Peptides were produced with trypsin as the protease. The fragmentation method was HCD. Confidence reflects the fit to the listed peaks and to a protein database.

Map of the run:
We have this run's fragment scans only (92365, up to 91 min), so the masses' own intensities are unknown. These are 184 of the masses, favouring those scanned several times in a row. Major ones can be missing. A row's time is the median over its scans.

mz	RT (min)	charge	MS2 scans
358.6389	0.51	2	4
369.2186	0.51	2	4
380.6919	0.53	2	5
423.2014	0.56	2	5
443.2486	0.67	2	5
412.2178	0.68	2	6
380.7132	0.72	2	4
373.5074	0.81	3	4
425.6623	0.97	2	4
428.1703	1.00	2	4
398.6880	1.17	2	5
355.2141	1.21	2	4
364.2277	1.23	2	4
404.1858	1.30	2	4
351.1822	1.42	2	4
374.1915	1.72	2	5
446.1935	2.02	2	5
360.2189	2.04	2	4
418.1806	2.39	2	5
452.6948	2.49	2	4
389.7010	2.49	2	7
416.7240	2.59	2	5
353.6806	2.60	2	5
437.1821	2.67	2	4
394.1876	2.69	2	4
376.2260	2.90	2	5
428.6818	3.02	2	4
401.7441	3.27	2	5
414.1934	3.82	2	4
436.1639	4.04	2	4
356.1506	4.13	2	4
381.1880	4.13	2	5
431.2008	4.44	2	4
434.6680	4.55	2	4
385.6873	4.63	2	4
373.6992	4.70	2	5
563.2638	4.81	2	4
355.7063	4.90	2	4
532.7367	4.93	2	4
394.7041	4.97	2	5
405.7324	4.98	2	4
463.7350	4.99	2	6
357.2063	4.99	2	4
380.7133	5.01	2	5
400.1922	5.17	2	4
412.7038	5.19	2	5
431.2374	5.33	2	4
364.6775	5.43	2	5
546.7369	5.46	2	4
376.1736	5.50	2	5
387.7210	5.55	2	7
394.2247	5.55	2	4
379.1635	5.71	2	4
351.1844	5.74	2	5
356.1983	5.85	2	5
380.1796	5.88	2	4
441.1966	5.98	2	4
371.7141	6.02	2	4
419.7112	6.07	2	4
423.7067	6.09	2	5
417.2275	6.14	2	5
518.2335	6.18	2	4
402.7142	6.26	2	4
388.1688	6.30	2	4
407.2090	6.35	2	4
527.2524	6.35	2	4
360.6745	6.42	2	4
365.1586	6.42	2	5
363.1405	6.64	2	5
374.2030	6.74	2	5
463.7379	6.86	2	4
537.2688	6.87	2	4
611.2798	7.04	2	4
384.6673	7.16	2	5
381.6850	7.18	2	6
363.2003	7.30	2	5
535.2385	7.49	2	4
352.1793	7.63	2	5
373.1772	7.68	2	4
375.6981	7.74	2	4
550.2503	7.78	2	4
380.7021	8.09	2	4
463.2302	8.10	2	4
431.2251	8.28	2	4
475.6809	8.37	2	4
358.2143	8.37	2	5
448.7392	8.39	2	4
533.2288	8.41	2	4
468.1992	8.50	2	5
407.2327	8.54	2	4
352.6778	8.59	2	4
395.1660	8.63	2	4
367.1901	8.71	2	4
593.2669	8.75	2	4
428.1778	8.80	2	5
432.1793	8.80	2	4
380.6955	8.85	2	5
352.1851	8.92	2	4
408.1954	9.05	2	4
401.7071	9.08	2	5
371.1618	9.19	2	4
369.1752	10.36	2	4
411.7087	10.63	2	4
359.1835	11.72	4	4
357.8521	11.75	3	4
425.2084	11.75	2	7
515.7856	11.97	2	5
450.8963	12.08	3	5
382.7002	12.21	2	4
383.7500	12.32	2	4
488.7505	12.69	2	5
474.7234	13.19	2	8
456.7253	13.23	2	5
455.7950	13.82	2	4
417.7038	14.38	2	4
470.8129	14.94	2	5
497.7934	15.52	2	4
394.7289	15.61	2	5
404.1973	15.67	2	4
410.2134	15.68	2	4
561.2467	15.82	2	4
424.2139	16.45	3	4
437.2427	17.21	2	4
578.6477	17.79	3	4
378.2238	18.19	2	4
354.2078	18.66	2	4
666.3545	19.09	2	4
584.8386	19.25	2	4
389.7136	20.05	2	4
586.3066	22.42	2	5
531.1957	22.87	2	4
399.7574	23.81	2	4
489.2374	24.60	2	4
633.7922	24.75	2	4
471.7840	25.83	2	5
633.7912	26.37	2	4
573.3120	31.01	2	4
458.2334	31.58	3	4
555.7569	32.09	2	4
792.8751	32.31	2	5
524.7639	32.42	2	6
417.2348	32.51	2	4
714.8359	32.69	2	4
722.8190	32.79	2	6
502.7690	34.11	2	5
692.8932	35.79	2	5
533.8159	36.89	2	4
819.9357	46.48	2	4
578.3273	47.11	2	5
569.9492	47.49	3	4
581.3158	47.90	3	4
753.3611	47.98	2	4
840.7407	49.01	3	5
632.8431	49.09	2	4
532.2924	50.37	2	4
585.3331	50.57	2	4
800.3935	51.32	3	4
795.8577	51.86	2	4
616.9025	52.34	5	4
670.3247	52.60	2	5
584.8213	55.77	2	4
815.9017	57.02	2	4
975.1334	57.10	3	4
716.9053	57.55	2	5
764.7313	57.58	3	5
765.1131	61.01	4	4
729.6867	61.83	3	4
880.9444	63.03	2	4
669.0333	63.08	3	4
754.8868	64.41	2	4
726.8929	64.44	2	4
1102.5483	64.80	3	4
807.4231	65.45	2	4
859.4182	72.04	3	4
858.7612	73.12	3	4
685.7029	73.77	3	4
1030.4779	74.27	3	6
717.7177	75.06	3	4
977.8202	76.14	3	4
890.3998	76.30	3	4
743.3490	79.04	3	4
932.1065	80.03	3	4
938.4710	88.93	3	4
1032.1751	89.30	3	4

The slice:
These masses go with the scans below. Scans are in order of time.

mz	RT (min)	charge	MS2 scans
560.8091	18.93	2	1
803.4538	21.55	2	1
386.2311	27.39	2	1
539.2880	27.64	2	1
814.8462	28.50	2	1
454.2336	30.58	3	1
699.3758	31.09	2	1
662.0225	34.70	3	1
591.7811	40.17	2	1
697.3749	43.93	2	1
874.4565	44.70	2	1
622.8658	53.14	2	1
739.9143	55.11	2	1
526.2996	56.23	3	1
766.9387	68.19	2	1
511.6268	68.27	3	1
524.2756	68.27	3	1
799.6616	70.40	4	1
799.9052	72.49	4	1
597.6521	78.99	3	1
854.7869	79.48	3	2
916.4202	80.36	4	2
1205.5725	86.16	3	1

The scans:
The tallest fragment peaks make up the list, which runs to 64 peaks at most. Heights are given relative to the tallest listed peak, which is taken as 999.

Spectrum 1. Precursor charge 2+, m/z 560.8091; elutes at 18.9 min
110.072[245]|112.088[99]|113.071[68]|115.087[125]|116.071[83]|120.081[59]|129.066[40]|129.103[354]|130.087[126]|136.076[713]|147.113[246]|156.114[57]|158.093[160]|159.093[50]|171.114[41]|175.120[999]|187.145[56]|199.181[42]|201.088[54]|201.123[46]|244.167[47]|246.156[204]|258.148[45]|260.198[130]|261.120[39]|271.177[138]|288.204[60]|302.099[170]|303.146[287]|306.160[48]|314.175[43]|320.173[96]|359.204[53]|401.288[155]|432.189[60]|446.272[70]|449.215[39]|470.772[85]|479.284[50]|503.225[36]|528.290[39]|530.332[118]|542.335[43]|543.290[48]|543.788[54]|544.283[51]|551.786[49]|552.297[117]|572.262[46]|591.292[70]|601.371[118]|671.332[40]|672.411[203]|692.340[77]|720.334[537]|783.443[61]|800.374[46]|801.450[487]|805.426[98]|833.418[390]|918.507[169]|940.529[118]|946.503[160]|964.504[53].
ID: YREAAEIIR [confident, 99%]
Annotated peaks: y1+ +R (175.120), y2+ +I (288.204), y3+ +I (401.288), y4+ +E (530.332), y5+ +A (601.371), y6+ +A (672.411), y7+ +E (801.450), y8++ +R (479.284), b2+ +YR (320.173), b3+ +E (449.215), b5+ +AA (591.292), b6+ +E (720.334), b7+ +I (833.418), b8+ +I (946.503), y1-NH3+ (158.093), y2-NH3+ (271.177), y7-H2O+ (783.443), y8-NH3+ (940.529), b2-NH3+ (303.146), b3-NH3+ (432.189), b4-NH3+ (503.225), a6+ (692.340), a7+ (805.426), a8+ (918.507), p-NH3++ (552.297), int EA (201.088), int AEI (314.175), imm(R-NH3) (112.088), imm(Y) (136.076)

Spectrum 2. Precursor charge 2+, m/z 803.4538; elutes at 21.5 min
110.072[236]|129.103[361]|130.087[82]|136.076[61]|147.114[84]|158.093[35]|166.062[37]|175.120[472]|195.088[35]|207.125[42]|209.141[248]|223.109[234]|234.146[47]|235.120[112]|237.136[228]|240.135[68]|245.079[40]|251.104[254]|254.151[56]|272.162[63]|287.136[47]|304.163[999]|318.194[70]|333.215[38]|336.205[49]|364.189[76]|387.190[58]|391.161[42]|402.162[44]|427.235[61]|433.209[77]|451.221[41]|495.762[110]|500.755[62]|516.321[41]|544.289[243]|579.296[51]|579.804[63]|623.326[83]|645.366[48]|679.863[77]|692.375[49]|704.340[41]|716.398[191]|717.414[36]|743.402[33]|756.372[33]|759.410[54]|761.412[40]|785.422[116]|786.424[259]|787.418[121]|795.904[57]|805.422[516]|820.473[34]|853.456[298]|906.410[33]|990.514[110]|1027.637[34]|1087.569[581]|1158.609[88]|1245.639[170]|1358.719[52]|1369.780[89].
ID: HVVQDLKPEVQVSK [confident, 99%]
Annotated peaks: y1+ +K (147.114), y2+ +S (234.146), y3+ +V (333.215), y12+ (1369.780), b2+ +HV (237.136), b3+ +V (336.205), b5+ +QD (579.296), b6+ +L (692.375), b7+ +K (820.473), y1-H2O+ (129.103), y1-NH3+ (130.087), b3-H2O+ (318.194), a2+ (209.141), imm(H) (110.072)

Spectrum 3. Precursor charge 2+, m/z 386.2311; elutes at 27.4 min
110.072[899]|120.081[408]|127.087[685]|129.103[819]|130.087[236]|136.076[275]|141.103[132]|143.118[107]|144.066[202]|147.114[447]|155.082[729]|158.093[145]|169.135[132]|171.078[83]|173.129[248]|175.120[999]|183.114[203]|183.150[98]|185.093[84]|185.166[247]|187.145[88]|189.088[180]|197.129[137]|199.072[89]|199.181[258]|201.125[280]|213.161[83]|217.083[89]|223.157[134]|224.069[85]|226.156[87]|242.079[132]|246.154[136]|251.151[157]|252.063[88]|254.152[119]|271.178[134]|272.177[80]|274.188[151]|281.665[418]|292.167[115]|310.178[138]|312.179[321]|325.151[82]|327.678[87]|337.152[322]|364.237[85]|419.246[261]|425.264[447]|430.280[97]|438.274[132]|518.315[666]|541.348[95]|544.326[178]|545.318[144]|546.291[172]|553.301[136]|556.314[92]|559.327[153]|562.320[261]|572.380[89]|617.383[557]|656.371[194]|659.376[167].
ID: GPVVMLR [probable, 85%]
Annotated peaks: y1+ +R (175.120), y3+ +ML (419.246), y4+ +V (518.315), y5+ +V (617.383), b2+ +GP (155.082), b3+ +V (254.152), y1-NH3+ (158.093), y2-NH3+ (271.178), y4-NH3++ (251.151), a2+ (127.087), a3+ (226.156)

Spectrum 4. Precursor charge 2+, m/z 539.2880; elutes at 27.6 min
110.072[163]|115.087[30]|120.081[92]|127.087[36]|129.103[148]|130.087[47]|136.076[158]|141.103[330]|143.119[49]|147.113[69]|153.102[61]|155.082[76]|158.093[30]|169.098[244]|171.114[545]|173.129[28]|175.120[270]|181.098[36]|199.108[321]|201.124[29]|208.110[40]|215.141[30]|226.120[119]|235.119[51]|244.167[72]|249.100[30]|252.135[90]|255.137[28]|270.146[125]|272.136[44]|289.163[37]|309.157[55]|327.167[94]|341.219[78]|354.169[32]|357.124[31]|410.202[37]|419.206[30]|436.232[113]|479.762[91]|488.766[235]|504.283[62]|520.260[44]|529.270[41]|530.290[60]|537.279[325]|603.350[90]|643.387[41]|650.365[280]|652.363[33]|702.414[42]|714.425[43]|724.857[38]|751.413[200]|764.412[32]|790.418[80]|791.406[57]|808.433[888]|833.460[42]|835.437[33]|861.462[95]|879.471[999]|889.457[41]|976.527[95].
ID: TPAGTLTFNR [confident, 99%]
Annotated peaks: y1+ +R (175.120), y2+ +N (289.163), y3+ +F (436.232), y4+ +T (537.279), y5+ +L (650.365), y6+ +T (751.413), y7+ +G (808.433), y8+ +A (879.471), y9+ +P (976.527), y9++ (488.766), b2+ +TP (199.108), b3+ +A (270.146), b4+ +G (327.167), y1-NH3+ (158.093), y2-NH3+ (272.136), y3-NH3+ (419.206), y7-H2O+ (790.418), y7-NH3+ (791.406), y8-H2O+ (861.462), y9-H2O++ (479.762), b2-H2O+ (181.098), b3-H2O+ (252.135), b4-H2O+ (309.157), b5-H2O+ (410.202), a2+ (171.114), p-H2O++ (530.290), int PA-CO (141.103), int PA (169.098), int TL (215.141), int PAG (226.120), imm(F) (120.081)

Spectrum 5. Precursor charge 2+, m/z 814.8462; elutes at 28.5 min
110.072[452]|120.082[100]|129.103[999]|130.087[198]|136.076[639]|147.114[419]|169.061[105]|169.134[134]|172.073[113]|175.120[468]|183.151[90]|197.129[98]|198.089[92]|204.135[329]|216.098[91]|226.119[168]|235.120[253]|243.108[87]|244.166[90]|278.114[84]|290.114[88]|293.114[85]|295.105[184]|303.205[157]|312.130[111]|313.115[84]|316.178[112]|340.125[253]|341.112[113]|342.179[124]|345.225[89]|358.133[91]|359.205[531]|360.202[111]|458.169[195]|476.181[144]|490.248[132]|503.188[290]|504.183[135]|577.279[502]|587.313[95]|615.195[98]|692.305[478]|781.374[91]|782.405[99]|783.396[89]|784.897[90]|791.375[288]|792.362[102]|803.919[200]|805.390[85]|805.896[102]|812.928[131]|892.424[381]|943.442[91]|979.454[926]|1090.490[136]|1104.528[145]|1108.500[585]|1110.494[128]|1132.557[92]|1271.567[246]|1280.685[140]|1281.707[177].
ID: EGGNYESTVDSMPSR [likely, 75%] or EGGNYETSVDSMPSR [unlikely, 20%]
Annotated peaks (first sequence): y1+ +R (175.120), y3+ +PS (359.205), y4+ +M (490.248), y5+ +S (577.279), y6+ +D (692.305), y7+ +V (791.375), y8+ +T (892.424), y9+ +S (979.454), y10+ +E (1108.500), y11+ +Y (1271.567), b4+ (358.133), y3-NH3+ (342.179), y10-H2O+ (1090.490), b2-H2O+ (169.061), b4-H2O+ (340.125), b4-NH3+ (341.112), b5-H2O+ (503.188), a3+ (216.098), int GN (172.073), int NY (278.114), int YE (293.114), imm(Y) (136.076)

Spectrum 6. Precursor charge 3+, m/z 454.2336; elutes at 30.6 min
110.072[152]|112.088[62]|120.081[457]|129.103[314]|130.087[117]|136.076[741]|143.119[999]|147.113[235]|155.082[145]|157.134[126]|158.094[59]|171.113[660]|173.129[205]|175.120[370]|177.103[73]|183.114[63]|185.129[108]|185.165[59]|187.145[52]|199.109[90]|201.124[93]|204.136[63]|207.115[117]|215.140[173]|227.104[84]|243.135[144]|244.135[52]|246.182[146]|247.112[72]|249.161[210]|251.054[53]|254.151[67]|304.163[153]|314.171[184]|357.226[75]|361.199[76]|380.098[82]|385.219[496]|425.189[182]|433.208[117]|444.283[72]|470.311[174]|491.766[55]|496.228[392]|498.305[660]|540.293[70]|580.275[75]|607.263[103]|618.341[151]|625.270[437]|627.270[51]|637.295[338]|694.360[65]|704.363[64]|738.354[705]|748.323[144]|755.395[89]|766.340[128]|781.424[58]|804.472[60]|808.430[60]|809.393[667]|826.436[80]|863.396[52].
ID: RVELPEGFEER [confident, 99%]
Annotated peaks: y1+ +R (175.120), y2+ +E (304.163), y3+ +E (433.208), y4+ +F (580.275), y5+ +G (637.295), y6+ +E (766.340), y7+ +P (863.396), b3+ +RVE (385.219), b4+ +L (498.305), b7+ +PEG (781.424), y1-NH3+ (158.094), y6-H2O+ (748.323), a3+ (357.226), a4+ (470.311), imm(R-NH3) (112.088), imm(F) (120.081)

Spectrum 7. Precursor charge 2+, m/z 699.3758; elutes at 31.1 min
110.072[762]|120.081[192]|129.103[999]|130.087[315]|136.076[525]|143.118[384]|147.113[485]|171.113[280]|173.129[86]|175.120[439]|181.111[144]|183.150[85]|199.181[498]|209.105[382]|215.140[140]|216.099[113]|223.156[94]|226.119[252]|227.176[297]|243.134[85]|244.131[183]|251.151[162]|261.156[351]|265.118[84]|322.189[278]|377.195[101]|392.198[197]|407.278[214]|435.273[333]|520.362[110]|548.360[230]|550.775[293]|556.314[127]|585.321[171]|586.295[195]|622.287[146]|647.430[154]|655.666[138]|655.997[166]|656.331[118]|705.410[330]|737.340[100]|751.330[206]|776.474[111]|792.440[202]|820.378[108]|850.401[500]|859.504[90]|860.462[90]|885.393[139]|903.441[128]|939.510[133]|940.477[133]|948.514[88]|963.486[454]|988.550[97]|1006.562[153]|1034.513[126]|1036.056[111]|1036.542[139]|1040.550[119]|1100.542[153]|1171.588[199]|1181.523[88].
ID: LIAHLVETEMNK [possible, 50%] or LLAHLVETEMNK [possible, 50%]
Annotated peaks (first sequence): y1+ +K (147.113), y2+ +N (261.156), y3+ +M (392.198), y5+ +TE (622.287), y6+ +E (751.330), y7+ +V (850.401), y8+ +L (963.486), y9+ +H (1100.542), y9++ (550.775), y10+ +A (1171.588), y10++ (586.295), b2+ +LI (227.176), b4+ +AH (435.273), b5+ +L (548.360), b6+ +V (647.430), b7+ +E (776.474), b9+ +TE (1006.562), y1-H2O+ (129.103), y1-NH3+ (130.087), y2-NH3+ (244.131), b8-H2O+ (859.504), b9-H2O+ (988.550), a2+ (199.181), a4+ (407.278), a5+ (520.362), int AH-CO (181.111), int AH (209.105), int HL-CO (223.156), int HL (251.151), int IAH (322.189), imm(H) (110.072)

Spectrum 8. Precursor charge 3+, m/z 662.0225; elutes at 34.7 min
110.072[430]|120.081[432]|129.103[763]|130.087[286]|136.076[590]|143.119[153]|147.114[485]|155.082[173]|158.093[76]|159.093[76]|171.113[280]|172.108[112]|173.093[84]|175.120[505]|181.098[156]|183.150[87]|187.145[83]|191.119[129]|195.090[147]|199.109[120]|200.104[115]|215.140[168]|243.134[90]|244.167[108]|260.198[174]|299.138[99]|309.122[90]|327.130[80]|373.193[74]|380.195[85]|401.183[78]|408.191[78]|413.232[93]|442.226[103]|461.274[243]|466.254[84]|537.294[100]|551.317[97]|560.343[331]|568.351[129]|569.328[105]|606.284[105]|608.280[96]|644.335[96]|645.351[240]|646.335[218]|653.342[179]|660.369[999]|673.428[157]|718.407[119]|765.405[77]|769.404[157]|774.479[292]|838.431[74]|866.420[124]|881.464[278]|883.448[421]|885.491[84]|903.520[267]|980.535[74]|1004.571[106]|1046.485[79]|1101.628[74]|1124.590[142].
ID: KFHGVAENPTETIVSNLK [confident, 99%]
Annotated peaks: y1+ +K (147.114), y2+ +L (260.198), y4+ +SN (461.274), y5+ +V (560.343), y6+ +I (673.428), y7+ +T (774.479), y8+ +E (903.520), y9+ +T (1004.571), y10+ +P (1101.628), y10++ (551.317), b3+ +KFH (413.232), b5+ +GV (569.328), b7+ +AE (769.404), b8+ +N (883.448), b8++ (442.226), y1-H2O+ (129.103), y1-NH3+ (130.087), b8-NH3+ (866.420), imm(H) (110.072), imm(F) (120.081)

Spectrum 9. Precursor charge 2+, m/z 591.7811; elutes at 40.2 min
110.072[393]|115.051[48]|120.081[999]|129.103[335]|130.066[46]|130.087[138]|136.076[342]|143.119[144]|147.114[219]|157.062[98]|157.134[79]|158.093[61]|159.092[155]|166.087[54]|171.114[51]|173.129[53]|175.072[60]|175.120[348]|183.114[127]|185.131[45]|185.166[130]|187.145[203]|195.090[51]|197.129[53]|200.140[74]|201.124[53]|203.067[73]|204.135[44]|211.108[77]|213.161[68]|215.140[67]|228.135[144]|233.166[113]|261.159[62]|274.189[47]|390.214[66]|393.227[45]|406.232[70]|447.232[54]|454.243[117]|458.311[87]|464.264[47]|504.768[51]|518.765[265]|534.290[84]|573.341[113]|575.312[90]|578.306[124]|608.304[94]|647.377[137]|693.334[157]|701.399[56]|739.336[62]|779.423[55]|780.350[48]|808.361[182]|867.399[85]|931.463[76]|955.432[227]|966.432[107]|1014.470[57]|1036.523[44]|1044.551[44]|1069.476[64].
ID: LNFDDNAAFR [confident, 99%]
Annotated peaks: y1+ +R (175.120), y3+ +AF (393.227), y4+ +A (464.264), y5+ +N (578.306), y6+ +D (693.334), y7+ +D (808.361), y8+ +F (955.432), y9+ +N (1069.476), b2+ +LN (228.135), y1-NH3+ (158.093), b2-NH3+ (211.108), a2+ (200.140), imm(F) (120.081)

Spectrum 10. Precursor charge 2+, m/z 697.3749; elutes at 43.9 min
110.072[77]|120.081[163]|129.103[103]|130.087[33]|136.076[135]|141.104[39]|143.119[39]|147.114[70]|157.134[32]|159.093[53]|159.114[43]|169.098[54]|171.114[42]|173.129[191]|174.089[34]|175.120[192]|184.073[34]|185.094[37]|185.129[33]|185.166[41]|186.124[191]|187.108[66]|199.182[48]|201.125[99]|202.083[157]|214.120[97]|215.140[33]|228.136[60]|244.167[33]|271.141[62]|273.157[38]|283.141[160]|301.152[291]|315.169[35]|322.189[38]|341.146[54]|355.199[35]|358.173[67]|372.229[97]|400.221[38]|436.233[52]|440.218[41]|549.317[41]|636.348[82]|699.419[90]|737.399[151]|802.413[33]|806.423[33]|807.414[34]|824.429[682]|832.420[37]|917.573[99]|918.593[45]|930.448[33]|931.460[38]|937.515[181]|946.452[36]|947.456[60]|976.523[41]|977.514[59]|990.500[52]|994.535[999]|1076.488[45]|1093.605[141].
ID: VSNVGISTSLNFR [confident, 99%]
Annotated peaks: y1+ +R (175.120), y2+ +F (322.189), y3+ +N (436.233), y4+ +L (549.317), y5+ +S (636.348), y6+ +T (737.399), y7+ +S (824.429), y8+ +I (937.515), y9+ +G (994.535), y10+ +V (1093.605), b2+ +VS (187.108), b3+ +N (301.152), b4+ +V (400.221), y7-H2O+ (806.423), y9-H2O+ (976.523), y9-NH3+ (977.514), b2-H2O+ (169.098), b3-H2O+ (283.141), b5-NH3+ (440.218), a2+ (159.114), a3+ (273.157), a4+ (372.229), int GI-CO (143.119), int GI (171.114), int IS-CO (173.129), int SN-CO (174.089), int SN-H2O (184.073), int NV-CO (186.124), int IS (201.125), int SN (202.083), int NV (214.120), int LN (228.136), int NVG (271.141), int SLN (315.169), int SNVG (358.173), imm(F) (120.081)

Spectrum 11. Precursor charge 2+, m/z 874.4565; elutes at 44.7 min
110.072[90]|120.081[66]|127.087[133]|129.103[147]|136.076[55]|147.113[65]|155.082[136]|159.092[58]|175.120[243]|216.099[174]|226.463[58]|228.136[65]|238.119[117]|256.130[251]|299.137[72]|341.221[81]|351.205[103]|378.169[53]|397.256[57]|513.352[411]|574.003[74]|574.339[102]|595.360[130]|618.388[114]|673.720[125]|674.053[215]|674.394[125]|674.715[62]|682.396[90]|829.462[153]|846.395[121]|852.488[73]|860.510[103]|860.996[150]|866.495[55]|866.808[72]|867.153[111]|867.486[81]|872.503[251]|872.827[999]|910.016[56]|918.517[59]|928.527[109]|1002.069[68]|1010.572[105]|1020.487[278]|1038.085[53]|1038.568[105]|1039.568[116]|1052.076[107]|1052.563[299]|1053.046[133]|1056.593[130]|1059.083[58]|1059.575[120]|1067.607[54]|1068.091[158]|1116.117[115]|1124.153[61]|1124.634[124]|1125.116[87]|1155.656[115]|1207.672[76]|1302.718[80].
ID: TNTEFVQVFSPTHLK [confident, 99%]
Annotated peaks: y1+ +K (147.113), y3+ +HL (397.256), y5+ +PT (595.360), y6+ +S (682.396), y7+ +F (829.462), y8+ +V (928.527), y9+ +Q (1056.593), y10+ +V (1155.656), y11+ +F (1302.718), b2+ +TN (216.099), y1-H2O+ (129.103), y9-H2O+ (1038.568), y9-NH3+ (1039.568), b3-H2O+ (299.137), imm(H) (110.072), imm(F) (120.081)

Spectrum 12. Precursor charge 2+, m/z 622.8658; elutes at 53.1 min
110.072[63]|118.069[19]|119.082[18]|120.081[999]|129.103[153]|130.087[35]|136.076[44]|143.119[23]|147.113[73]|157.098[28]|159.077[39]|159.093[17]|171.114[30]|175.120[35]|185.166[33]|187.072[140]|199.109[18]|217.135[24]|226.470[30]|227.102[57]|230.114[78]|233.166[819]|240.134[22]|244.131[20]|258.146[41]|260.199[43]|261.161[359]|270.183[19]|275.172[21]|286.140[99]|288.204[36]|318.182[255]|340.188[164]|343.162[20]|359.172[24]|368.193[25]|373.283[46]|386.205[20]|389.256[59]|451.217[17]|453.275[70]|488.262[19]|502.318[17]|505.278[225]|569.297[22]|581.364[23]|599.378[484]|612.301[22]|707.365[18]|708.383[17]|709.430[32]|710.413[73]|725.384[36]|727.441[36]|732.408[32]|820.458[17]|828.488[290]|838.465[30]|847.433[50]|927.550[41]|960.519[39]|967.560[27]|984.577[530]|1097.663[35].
ID: FLGVTQPELLK [possible, 50%] or FLGVTQPEILK [possible, 50%]
Annotated peaks (first sequence): y1+ +K (147.113), y2+ +L (260.199), y3+ +L (373.283), y5+ +PE (599.378), y6+ +Q (727.441), y7+ +T (828.488), y8+ +V (927.550), y9+ +G (984.577), y10+ +L (1097.663), b2+ +FL (261.161), b3+ +G (318.182), y1-H2O+ (129.103), y1-NH3+ (130.087), y5-H2O+ (581.364), y6-H2O+ (709.430), y6-NH3+ (710.413), y9-NH3+ (967.560), a2+ (233.166), int LG-CO (143.119), int GV (157.098), int LG (171.114), int PE-CO (199.109), int PE (227.102), int TQ (230.114), int GVT-H2O (240.134), int GVT (258.146), int LGV (270.183), int PEL (340.188), int GVTQ (386.205), int PELL (453.275), imm(F) (120.081)
Probable co-eluting peptide: DAVLDGGIPFNK/2 at m/z 623.33, with b2+ (187.072), b3+ (286.140), y4+ (505.278), y7+ (732.408), y8+ (847.433), y9+ (960.519)

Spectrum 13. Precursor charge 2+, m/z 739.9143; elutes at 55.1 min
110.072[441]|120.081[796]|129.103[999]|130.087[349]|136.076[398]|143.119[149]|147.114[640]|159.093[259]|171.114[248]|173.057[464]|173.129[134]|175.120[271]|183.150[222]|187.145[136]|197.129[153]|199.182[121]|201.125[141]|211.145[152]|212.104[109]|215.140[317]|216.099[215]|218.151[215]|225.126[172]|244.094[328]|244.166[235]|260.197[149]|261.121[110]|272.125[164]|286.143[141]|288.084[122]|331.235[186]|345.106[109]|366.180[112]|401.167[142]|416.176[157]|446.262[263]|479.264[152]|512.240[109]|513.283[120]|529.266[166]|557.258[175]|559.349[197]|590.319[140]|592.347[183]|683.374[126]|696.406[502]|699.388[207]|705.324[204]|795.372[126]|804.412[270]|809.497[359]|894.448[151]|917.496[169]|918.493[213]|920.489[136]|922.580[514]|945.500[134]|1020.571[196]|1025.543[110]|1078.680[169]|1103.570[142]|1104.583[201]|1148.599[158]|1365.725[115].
ID: LGDDGVLLHIDLAK [confident, 99%]
Annotated peaks: y1+ +K (147.114), y2+ +A (218.151), y3+ +L (331.235), y4+ +D (446.262), y5+ +I (559.349), y6+ +H (696.406), y7+ +L (809.497), y8+ +L (922.580), y13++ (683.374), b2+ +LG (171.114), b3+ +D (286.143), b4+ +D (401.167), b6+ +GV (557.258), b9+ +LLH (920.489), b11+ +ID (1148.599), y1-H2O+ (129.103), y1-NH3+ (130.087), y2-NH3+ (201.125), a2+ (143.119), a6+ (529.266), int DGV (272.125), int GDD (288.084), int GDDG (345.106), int HID (366.180), int LHID (479.264), imm(H) (110.072)

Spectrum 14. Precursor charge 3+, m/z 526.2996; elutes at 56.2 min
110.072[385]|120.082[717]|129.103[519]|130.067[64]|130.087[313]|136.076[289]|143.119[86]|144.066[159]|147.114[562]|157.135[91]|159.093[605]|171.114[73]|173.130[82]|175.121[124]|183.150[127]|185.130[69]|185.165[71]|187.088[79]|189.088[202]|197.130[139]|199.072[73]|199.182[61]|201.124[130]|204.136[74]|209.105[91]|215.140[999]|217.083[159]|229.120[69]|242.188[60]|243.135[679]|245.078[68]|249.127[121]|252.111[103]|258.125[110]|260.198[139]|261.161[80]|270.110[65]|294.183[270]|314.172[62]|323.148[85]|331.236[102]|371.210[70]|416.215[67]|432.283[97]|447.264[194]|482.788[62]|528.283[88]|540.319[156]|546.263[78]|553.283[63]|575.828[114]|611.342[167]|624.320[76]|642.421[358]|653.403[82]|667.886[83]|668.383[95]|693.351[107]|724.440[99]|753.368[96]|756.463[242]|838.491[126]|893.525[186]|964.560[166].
ID: LELAWAHNPLTALK [confident, 99%]
Annotated peaks: y1+ +K (147.114), y2+ +L (260.198), y3+ +A (331.236), y4+ +T (432.283), y6+ +PL (642.421), y7+ +N (756.463), y8+ +H (893.525), y8++ (447.264), y9+ +A (964.560), y9++ (482.788), y10++ +W (575.828), y11++ +A (611.342), y12++ +L (667.886), b2+ +LE (243.135), y1-H2O+ (129.103), y1-NH3+ (130.087), y2-H2O+ (242.188), a2+ (215.140), int LA-CO (157.135), int LA (185.130), int AH (209.105), int HN (252.111), int AW (258.125), int ELA (314.172), int AHN (323.148), int LAW (371.210), imm(H) (110.072), imm(W) (159.093), y12++ isotope (668.383)

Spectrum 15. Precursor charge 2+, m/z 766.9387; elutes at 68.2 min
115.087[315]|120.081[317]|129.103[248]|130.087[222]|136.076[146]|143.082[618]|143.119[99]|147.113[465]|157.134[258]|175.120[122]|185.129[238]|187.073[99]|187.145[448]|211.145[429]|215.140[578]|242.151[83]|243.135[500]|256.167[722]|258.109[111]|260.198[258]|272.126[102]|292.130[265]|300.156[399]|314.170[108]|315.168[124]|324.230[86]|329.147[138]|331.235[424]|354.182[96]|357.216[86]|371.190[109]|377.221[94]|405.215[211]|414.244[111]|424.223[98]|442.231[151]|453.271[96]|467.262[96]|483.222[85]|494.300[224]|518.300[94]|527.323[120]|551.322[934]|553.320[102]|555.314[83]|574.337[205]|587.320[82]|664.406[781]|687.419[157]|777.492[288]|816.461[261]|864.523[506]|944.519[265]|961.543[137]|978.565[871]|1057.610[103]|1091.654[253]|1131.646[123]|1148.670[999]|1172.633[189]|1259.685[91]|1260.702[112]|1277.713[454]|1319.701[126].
ID: AALEGLNSIIGYAIK [confident, 99%]
Annotated peaks: y1+ +K (147.113), y2+ +I (260.198), y3+ +A (331.235), y4+ +Y (494.300), y5+ +G (551.322), y6+ +I (664.406), y7+ +I (777.492), y8+ +S (864.523), y9+ +N (978.565), y10+ +L (1091.654), y11+ +G (1148.670), y12+ +E (1277.713), b2+ +AA (143.082), b3+ +L (256.167), b5+ +EG (442.231), b6+ +L (555.314), y1-H2O+ (129.103), y1-NH3+ (130.087), y9-NH3+ (961.543), y11-NH3+ (1131.646), b5-H2O+ (424.223), a2+ (115.087), a6+ (527.323), int AL-CO (157.134), int AL (185.129), int EG (187.073), int LE-CO (215.140), int LE (243.135), int GYA (292.130), int LEG (300.156), int ALE (314.170), int LNS (315.168), int IGYA (405.215), imm(Y) (136.076)

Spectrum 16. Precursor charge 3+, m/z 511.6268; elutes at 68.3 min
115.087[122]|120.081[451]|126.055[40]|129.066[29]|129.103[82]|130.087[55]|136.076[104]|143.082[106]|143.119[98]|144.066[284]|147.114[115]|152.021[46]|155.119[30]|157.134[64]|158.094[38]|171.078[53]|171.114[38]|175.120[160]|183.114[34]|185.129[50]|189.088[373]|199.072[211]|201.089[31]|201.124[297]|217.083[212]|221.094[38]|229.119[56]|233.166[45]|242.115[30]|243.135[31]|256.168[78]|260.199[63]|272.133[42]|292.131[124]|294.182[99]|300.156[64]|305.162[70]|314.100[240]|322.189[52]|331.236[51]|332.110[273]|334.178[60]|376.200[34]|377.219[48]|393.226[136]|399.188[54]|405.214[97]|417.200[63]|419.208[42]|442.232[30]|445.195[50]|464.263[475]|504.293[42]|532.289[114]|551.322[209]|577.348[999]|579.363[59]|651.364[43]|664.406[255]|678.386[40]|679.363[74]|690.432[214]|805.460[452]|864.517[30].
Same neutral mass as scan 15, at another charge and at about the same time. Shared peaks include scan 15's b3+, b5+, y1+, y2+, y3+, y5+, y6+ and y8+.
ID: AALEGLNSIIGYAIK [confident, 99%]
Annotated peaks: y1+ +K (147.114), y2+ +I (260.199), y3+ +A (331.236), y5+ +GY (551.322), y6+ +I (664.406), y8+ +SI (864.517), b2+ +AA (143.082), b3+ +L (256.168), b5+ +EG (442.232), y1-H2O+ (129.103), y1-NH3+ (130.087), a2+ (115.087), imm(Y) (136.076)

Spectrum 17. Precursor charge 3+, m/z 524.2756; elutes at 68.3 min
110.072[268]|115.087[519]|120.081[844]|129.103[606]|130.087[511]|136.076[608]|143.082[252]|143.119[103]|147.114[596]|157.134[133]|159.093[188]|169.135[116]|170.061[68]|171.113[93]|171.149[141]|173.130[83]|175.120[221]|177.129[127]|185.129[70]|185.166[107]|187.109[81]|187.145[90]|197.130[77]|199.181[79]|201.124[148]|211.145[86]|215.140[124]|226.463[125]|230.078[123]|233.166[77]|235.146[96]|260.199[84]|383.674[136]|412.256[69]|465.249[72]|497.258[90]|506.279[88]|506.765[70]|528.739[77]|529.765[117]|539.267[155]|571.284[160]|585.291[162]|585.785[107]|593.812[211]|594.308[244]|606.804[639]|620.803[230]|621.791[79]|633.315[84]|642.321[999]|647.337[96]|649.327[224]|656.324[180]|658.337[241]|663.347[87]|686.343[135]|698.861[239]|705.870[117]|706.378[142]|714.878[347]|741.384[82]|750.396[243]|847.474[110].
ID: AALEGLNSIIGYAIK + a calcium ion in place of two protons (+37.947 Da) (site open) [possible, 40%]
Annotated peaks: y1+ +K (147.114), y2+ +I (260.199), y12++ (658.337), y13++ +L (714.878), y14++ +A (750.396), b2+ +AA (143.082), y1-H2O+ (129.103), y1-NH3+ (130.087), y12-H2O++ (649.327), y13-H2O++ (705.870), a2+ (115.087), imm(Y) (136.076)

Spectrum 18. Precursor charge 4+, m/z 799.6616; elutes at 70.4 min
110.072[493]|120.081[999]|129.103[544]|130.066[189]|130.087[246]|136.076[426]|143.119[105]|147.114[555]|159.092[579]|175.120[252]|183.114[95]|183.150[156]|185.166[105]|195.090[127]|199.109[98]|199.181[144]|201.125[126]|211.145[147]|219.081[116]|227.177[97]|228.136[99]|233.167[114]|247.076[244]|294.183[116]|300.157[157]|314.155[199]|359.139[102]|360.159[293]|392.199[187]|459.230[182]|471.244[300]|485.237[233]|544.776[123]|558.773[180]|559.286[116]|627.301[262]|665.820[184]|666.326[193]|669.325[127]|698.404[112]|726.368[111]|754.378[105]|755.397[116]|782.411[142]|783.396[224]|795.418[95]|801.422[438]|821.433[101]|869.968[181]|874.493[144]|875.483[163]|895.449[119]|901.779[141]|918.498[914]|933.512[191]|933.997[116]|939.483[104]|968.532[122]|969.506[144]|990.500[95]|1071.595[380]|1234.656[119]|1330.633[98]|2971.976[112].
ID: ARDFHVGWFVDPLINGHYPQIMQDLVK [probable, 90%]
Annotated peaks: y1+ +K (147.114), y9+ (1071.595), y10+ +Y (1234.656), y16++ (933.512), b5+ (627.301), b5++ (314.155), b6+ +V (726.368), b7+ +G (783.396), b7++ (392.199), b8++ +W (485.237), b9++ +F (558.773), b11+ +VD (1330.633), b11++ (665.820), y1-H2O+ (129.103), y1-NH3+ (130.087), a7+ (755.397), p-NH3++++ (795.418), int PL-CO (183.150), int GH (195.090), int LI-CO (199.181), int PL (211.145), int LI (227.177), int IN (228.136), imm(H) (110.072), imm(F) (120.081), imm(Y) (136.076), imm(W) (159.092), b11++ isotope (666.326)

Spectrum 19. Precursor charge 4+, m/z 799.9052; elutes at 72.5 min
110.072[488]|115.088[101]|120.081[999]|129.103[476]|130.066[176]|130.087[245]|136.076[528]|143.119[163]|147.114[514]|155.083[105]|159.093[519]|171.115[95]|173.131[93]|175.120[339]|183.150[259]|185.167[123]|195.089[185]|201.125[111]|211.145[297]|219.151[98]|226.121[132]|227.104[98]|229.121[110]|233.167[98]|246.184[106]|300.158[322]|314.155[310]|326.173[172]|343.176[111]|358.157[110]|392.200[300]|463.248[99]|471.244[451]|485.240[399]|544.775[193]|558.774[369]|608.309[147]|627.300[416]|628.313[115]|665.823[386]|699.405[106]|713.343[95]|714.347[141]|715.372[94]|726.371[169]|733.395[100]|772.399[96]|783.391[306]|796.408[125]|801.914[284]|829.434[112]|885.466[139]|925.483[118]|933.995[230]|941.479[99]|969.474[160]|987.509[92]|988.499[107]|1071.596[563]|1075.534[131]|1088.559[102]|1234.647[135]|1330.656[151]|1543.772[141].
Relative to scan 18, the neutral mass is about 0.97 Da heavier. The peaks in common include scan 18's b7++, b8++, b9++, b11+, b11++, y1+, y9+ and y10+. Moved by the same mass, divided by the ion's charge: that scan's y16++ to 933.995.
ID: ARDFHVGWFVDPLIN(deam)GHYPQIMQDLVK [probable, 90%]
Annotated peaks: y1+ +K (147.114), y2+ +V (246.184), y6+ (733.395), y9+ +PQI (1071.596), y10+ +Y (1234.647), y13+ +N(deam)GH (1543.772), y15++ +LI (885.466), y16++ +P (933.995), b3+ +ARD (343.176), b5+ +FH (627.300), b5++ (314.155), b6+ +V (726.371), b7+ +G (783.391), b7++ (392.200), b8+ +W (969.474), b8++ (485.240), b9++ +F (558.774), b10++ +V (608.309), b11+ +D (1330.656), b11++ (665.823), b12++ +P (714.347), y1-H2O+ (129.103), y1-NH3+ (130.087), y6-H2O+ (715.372), y16-NH3++ (925.483), a8+ (941.479), int PL-CO (183.150), int GH (195.089), int IN(deam)-CO (201.125), int PL (211.145), int PQ (226.121), int IN(deam) (229.121), int DPL (326.173), imm(H) (110.072), imm(F) (120.081), imm(Y) (136.076), imm(W) (159.093)

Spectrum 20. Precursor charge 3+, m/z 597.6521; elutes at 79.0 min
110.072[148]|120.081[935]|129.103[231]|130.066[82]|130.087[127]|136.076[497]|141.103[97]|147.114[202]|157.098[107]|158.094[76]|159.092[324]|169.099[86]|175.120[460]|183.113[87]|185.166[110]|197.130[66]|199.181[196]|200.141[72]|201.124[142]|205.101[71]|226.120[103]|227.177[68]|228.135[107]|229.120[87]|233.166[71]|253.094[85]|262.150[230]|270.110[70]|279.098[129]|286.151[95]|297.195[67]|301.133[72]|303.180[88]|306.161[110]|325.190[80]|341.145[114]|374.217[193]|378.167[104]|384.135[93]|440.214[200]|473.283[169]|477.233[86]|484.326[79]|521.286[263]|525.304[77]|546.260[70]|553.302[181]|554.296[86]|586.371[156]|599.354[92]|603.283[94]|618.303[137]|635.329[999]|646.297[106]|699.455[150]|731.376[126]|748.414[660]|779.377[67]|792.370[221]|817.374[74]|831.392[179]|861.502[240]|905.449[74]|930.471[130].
ID: IDGPAVYDVLINFAQR [confident, 99%]
Annotated peaks: y1+ +R (175.120), y2+ +Q (303.180), y3+ +A (374.217), y4+ +F (521.286), y5+ +N (635.329), y6+ +I (748.414), y7+ +L (861.502), b2+ +ID (229.120), b6+ (553.302), b8+ +YD (831.392), b9+ +V (930.471), y1-NH3+ (158.094), y2-NH3+ (286.151), y5-NH3+ (618.303), a2+ (201.124), a6+ (525.304), int PA-CO (141.103), int PA (169.099), int LI-CO (199.181), int IN-CO (200.141), int GPA (226.120), int LI (227.177), int IN (228.135), int DGP (270.110), int YD (279.098), int GPAV (325.190), int DGPA (341.145), int VYD (378.167), int PAVYD (546.260), imm(F) (120.081), imm(Y) (136.076)

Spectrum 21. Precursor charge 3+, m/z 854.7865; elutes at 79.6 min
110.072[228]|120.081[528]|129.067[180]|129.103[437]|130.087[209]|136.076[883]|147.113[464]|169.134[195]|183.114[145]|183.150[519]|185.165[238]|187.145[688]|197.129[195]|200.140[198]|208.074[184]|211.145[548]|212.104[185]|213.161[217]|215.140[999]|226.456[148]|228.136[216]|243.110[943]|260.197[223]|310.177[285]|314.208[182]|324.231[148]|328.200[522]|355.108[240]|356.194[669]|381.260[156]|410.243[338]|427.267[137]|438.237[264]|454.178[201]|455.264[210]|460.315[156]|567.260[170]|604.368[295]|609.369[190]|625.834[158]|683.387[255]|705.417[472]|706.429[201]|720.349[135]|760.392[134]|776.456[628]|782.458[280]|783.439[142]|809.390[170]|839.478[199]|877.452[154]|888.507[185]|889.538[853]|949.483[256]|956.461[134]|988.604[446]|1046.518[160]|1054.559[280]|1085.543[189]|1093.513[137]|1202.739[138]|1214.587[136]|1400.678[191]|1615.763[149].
ID: GANLVPLLGIDVWEHAYYLQYK [confident, 99%]
Annotated peaks: y1+ +K (147.113), y2+ +Y (310.177), y3+ +Q (438.237), y6+ +YYL (877.452), y8+ +HA (1085.543), y9+ +E (1214.587), y10+ +W (1400.678), y15++ (949.483), y17++ +PL (1054.559), b2+ +GA (129.067), b3+ +N (243.110), b4+ +L (356.194), b5+ +V (455.264), y1-H2O+ (129.103), y1-NH3+ (130.087), a4+ (328.200), a5+ (427.267), int PLL (324.231), imm(H) (110.072), imm(Y) (136.076)

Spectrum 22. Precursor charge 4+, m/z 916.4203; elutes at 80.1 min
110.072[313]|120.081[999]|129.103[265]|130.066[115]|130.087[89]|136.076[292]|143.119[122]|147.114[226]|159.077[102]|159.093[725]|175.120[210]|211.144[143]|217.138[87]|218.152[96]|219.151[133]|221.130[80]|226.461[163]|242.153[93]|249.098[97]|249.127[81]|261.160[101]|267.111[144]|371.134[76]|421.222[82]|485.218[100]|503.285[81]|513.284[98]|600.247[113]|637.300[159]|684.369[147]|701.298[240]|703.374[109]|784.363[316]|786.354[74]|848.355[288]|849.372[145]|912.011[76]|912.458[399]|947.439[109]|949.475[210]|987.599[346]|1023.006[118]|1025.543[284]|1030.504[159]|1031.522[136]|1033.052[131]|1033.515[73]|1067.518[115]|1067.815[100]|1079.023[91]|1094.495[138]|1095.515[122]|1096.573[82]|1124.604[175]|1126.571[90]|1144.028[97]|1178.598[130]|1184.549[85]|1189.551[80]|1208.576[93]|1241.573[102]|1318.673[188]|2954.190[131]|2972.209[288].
ID: not identified

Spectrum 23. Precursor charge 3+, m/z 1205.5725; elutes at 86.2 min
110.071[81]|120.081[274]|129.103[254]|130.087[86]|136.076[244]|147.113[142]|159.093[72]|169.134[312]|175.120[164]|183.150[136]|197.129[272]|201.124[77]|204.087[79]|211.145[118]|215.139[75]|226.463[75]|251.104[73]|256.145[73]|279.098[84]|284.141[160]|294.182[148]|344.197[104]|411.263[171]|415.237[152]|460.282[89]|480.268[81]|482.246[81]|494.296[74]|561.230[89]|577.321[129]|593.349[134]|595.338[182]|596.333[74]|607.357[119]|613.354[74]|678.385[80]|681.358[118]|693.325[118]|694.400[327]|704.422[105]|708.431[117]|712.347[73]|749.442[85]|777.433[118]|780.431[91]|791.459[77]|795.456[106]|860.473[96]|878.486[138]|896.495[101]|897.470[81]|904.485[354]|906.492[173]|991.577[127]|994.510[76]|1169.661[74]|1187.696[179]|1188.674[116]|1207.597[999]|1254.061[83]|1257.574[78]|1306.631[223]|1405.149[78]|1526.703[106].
ID: YDPVFALGFVTVYDQLMEGYPSEEDRDAIFK [probable, 90%]
Annotated peaks: y1+ +K (147.113), y2+ +F (294.182), y11+ (1306.631), y13+ +GY (1526.703), y24++ (1405.149), b2+ +YD (279.098), b6+ (693.325), y1-H2O+ (129.103), y1-NH3+ (130.087), a2+ (251.104), imm(F) (120.081), imm(Y) (136.076)

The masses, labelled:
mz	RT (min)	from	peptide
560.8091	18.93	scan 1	YREAAEIIR
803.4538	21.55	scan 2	HVVQDLKPEVQVSK
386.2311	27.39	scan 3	GPVVMLR
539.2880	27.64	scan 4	TPAGTLTFNR
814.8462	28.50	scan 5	EGGNYESTVDSMPSR (uncertain)
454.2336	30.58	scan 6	RVELPEGFEER
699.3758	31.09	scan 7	LIAHLVETEMNK (I or L uncertain)
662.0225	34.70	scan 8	KFHGVAENPTETIVSNLK
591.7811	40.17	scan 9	LNFDDNAAFR
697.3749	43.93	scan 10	VSNVGISTSLNFR
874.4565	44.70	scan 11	TNTEFVQVFSPTHLK
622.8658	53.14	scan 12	FLGVTQPELLK (I or L uncertain)
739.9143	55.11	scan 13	LGDDGVLLHIDLAK
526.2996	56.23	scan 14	LELAWAHNPLTALK
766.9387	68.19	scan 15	AALEGLNSIIGYAIK
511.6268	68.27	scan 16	AALEGLNSIIGYAIK
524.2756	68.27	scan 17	AALEGLNSIIGYAIK and a calcium ion in place of two protons (+37.947 Da), position not fixed by the fragments (only a guess)
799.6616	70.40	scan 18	ARDFHVGWFVDPLINGHYPQIMQDLVK
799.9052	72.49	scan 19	ARDFHVGWFVDPLIN(deam)GHYPQIMQDLVK
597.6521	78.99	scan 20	IDGPAVYDVLINFAQR
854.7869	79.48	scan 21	GANLVPLLGIDVWEHAYYLQYK
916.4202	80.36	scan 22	no label
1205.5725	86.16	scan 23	YDPVFALGFVTVYDQLMEGYPSEEDRDAIFK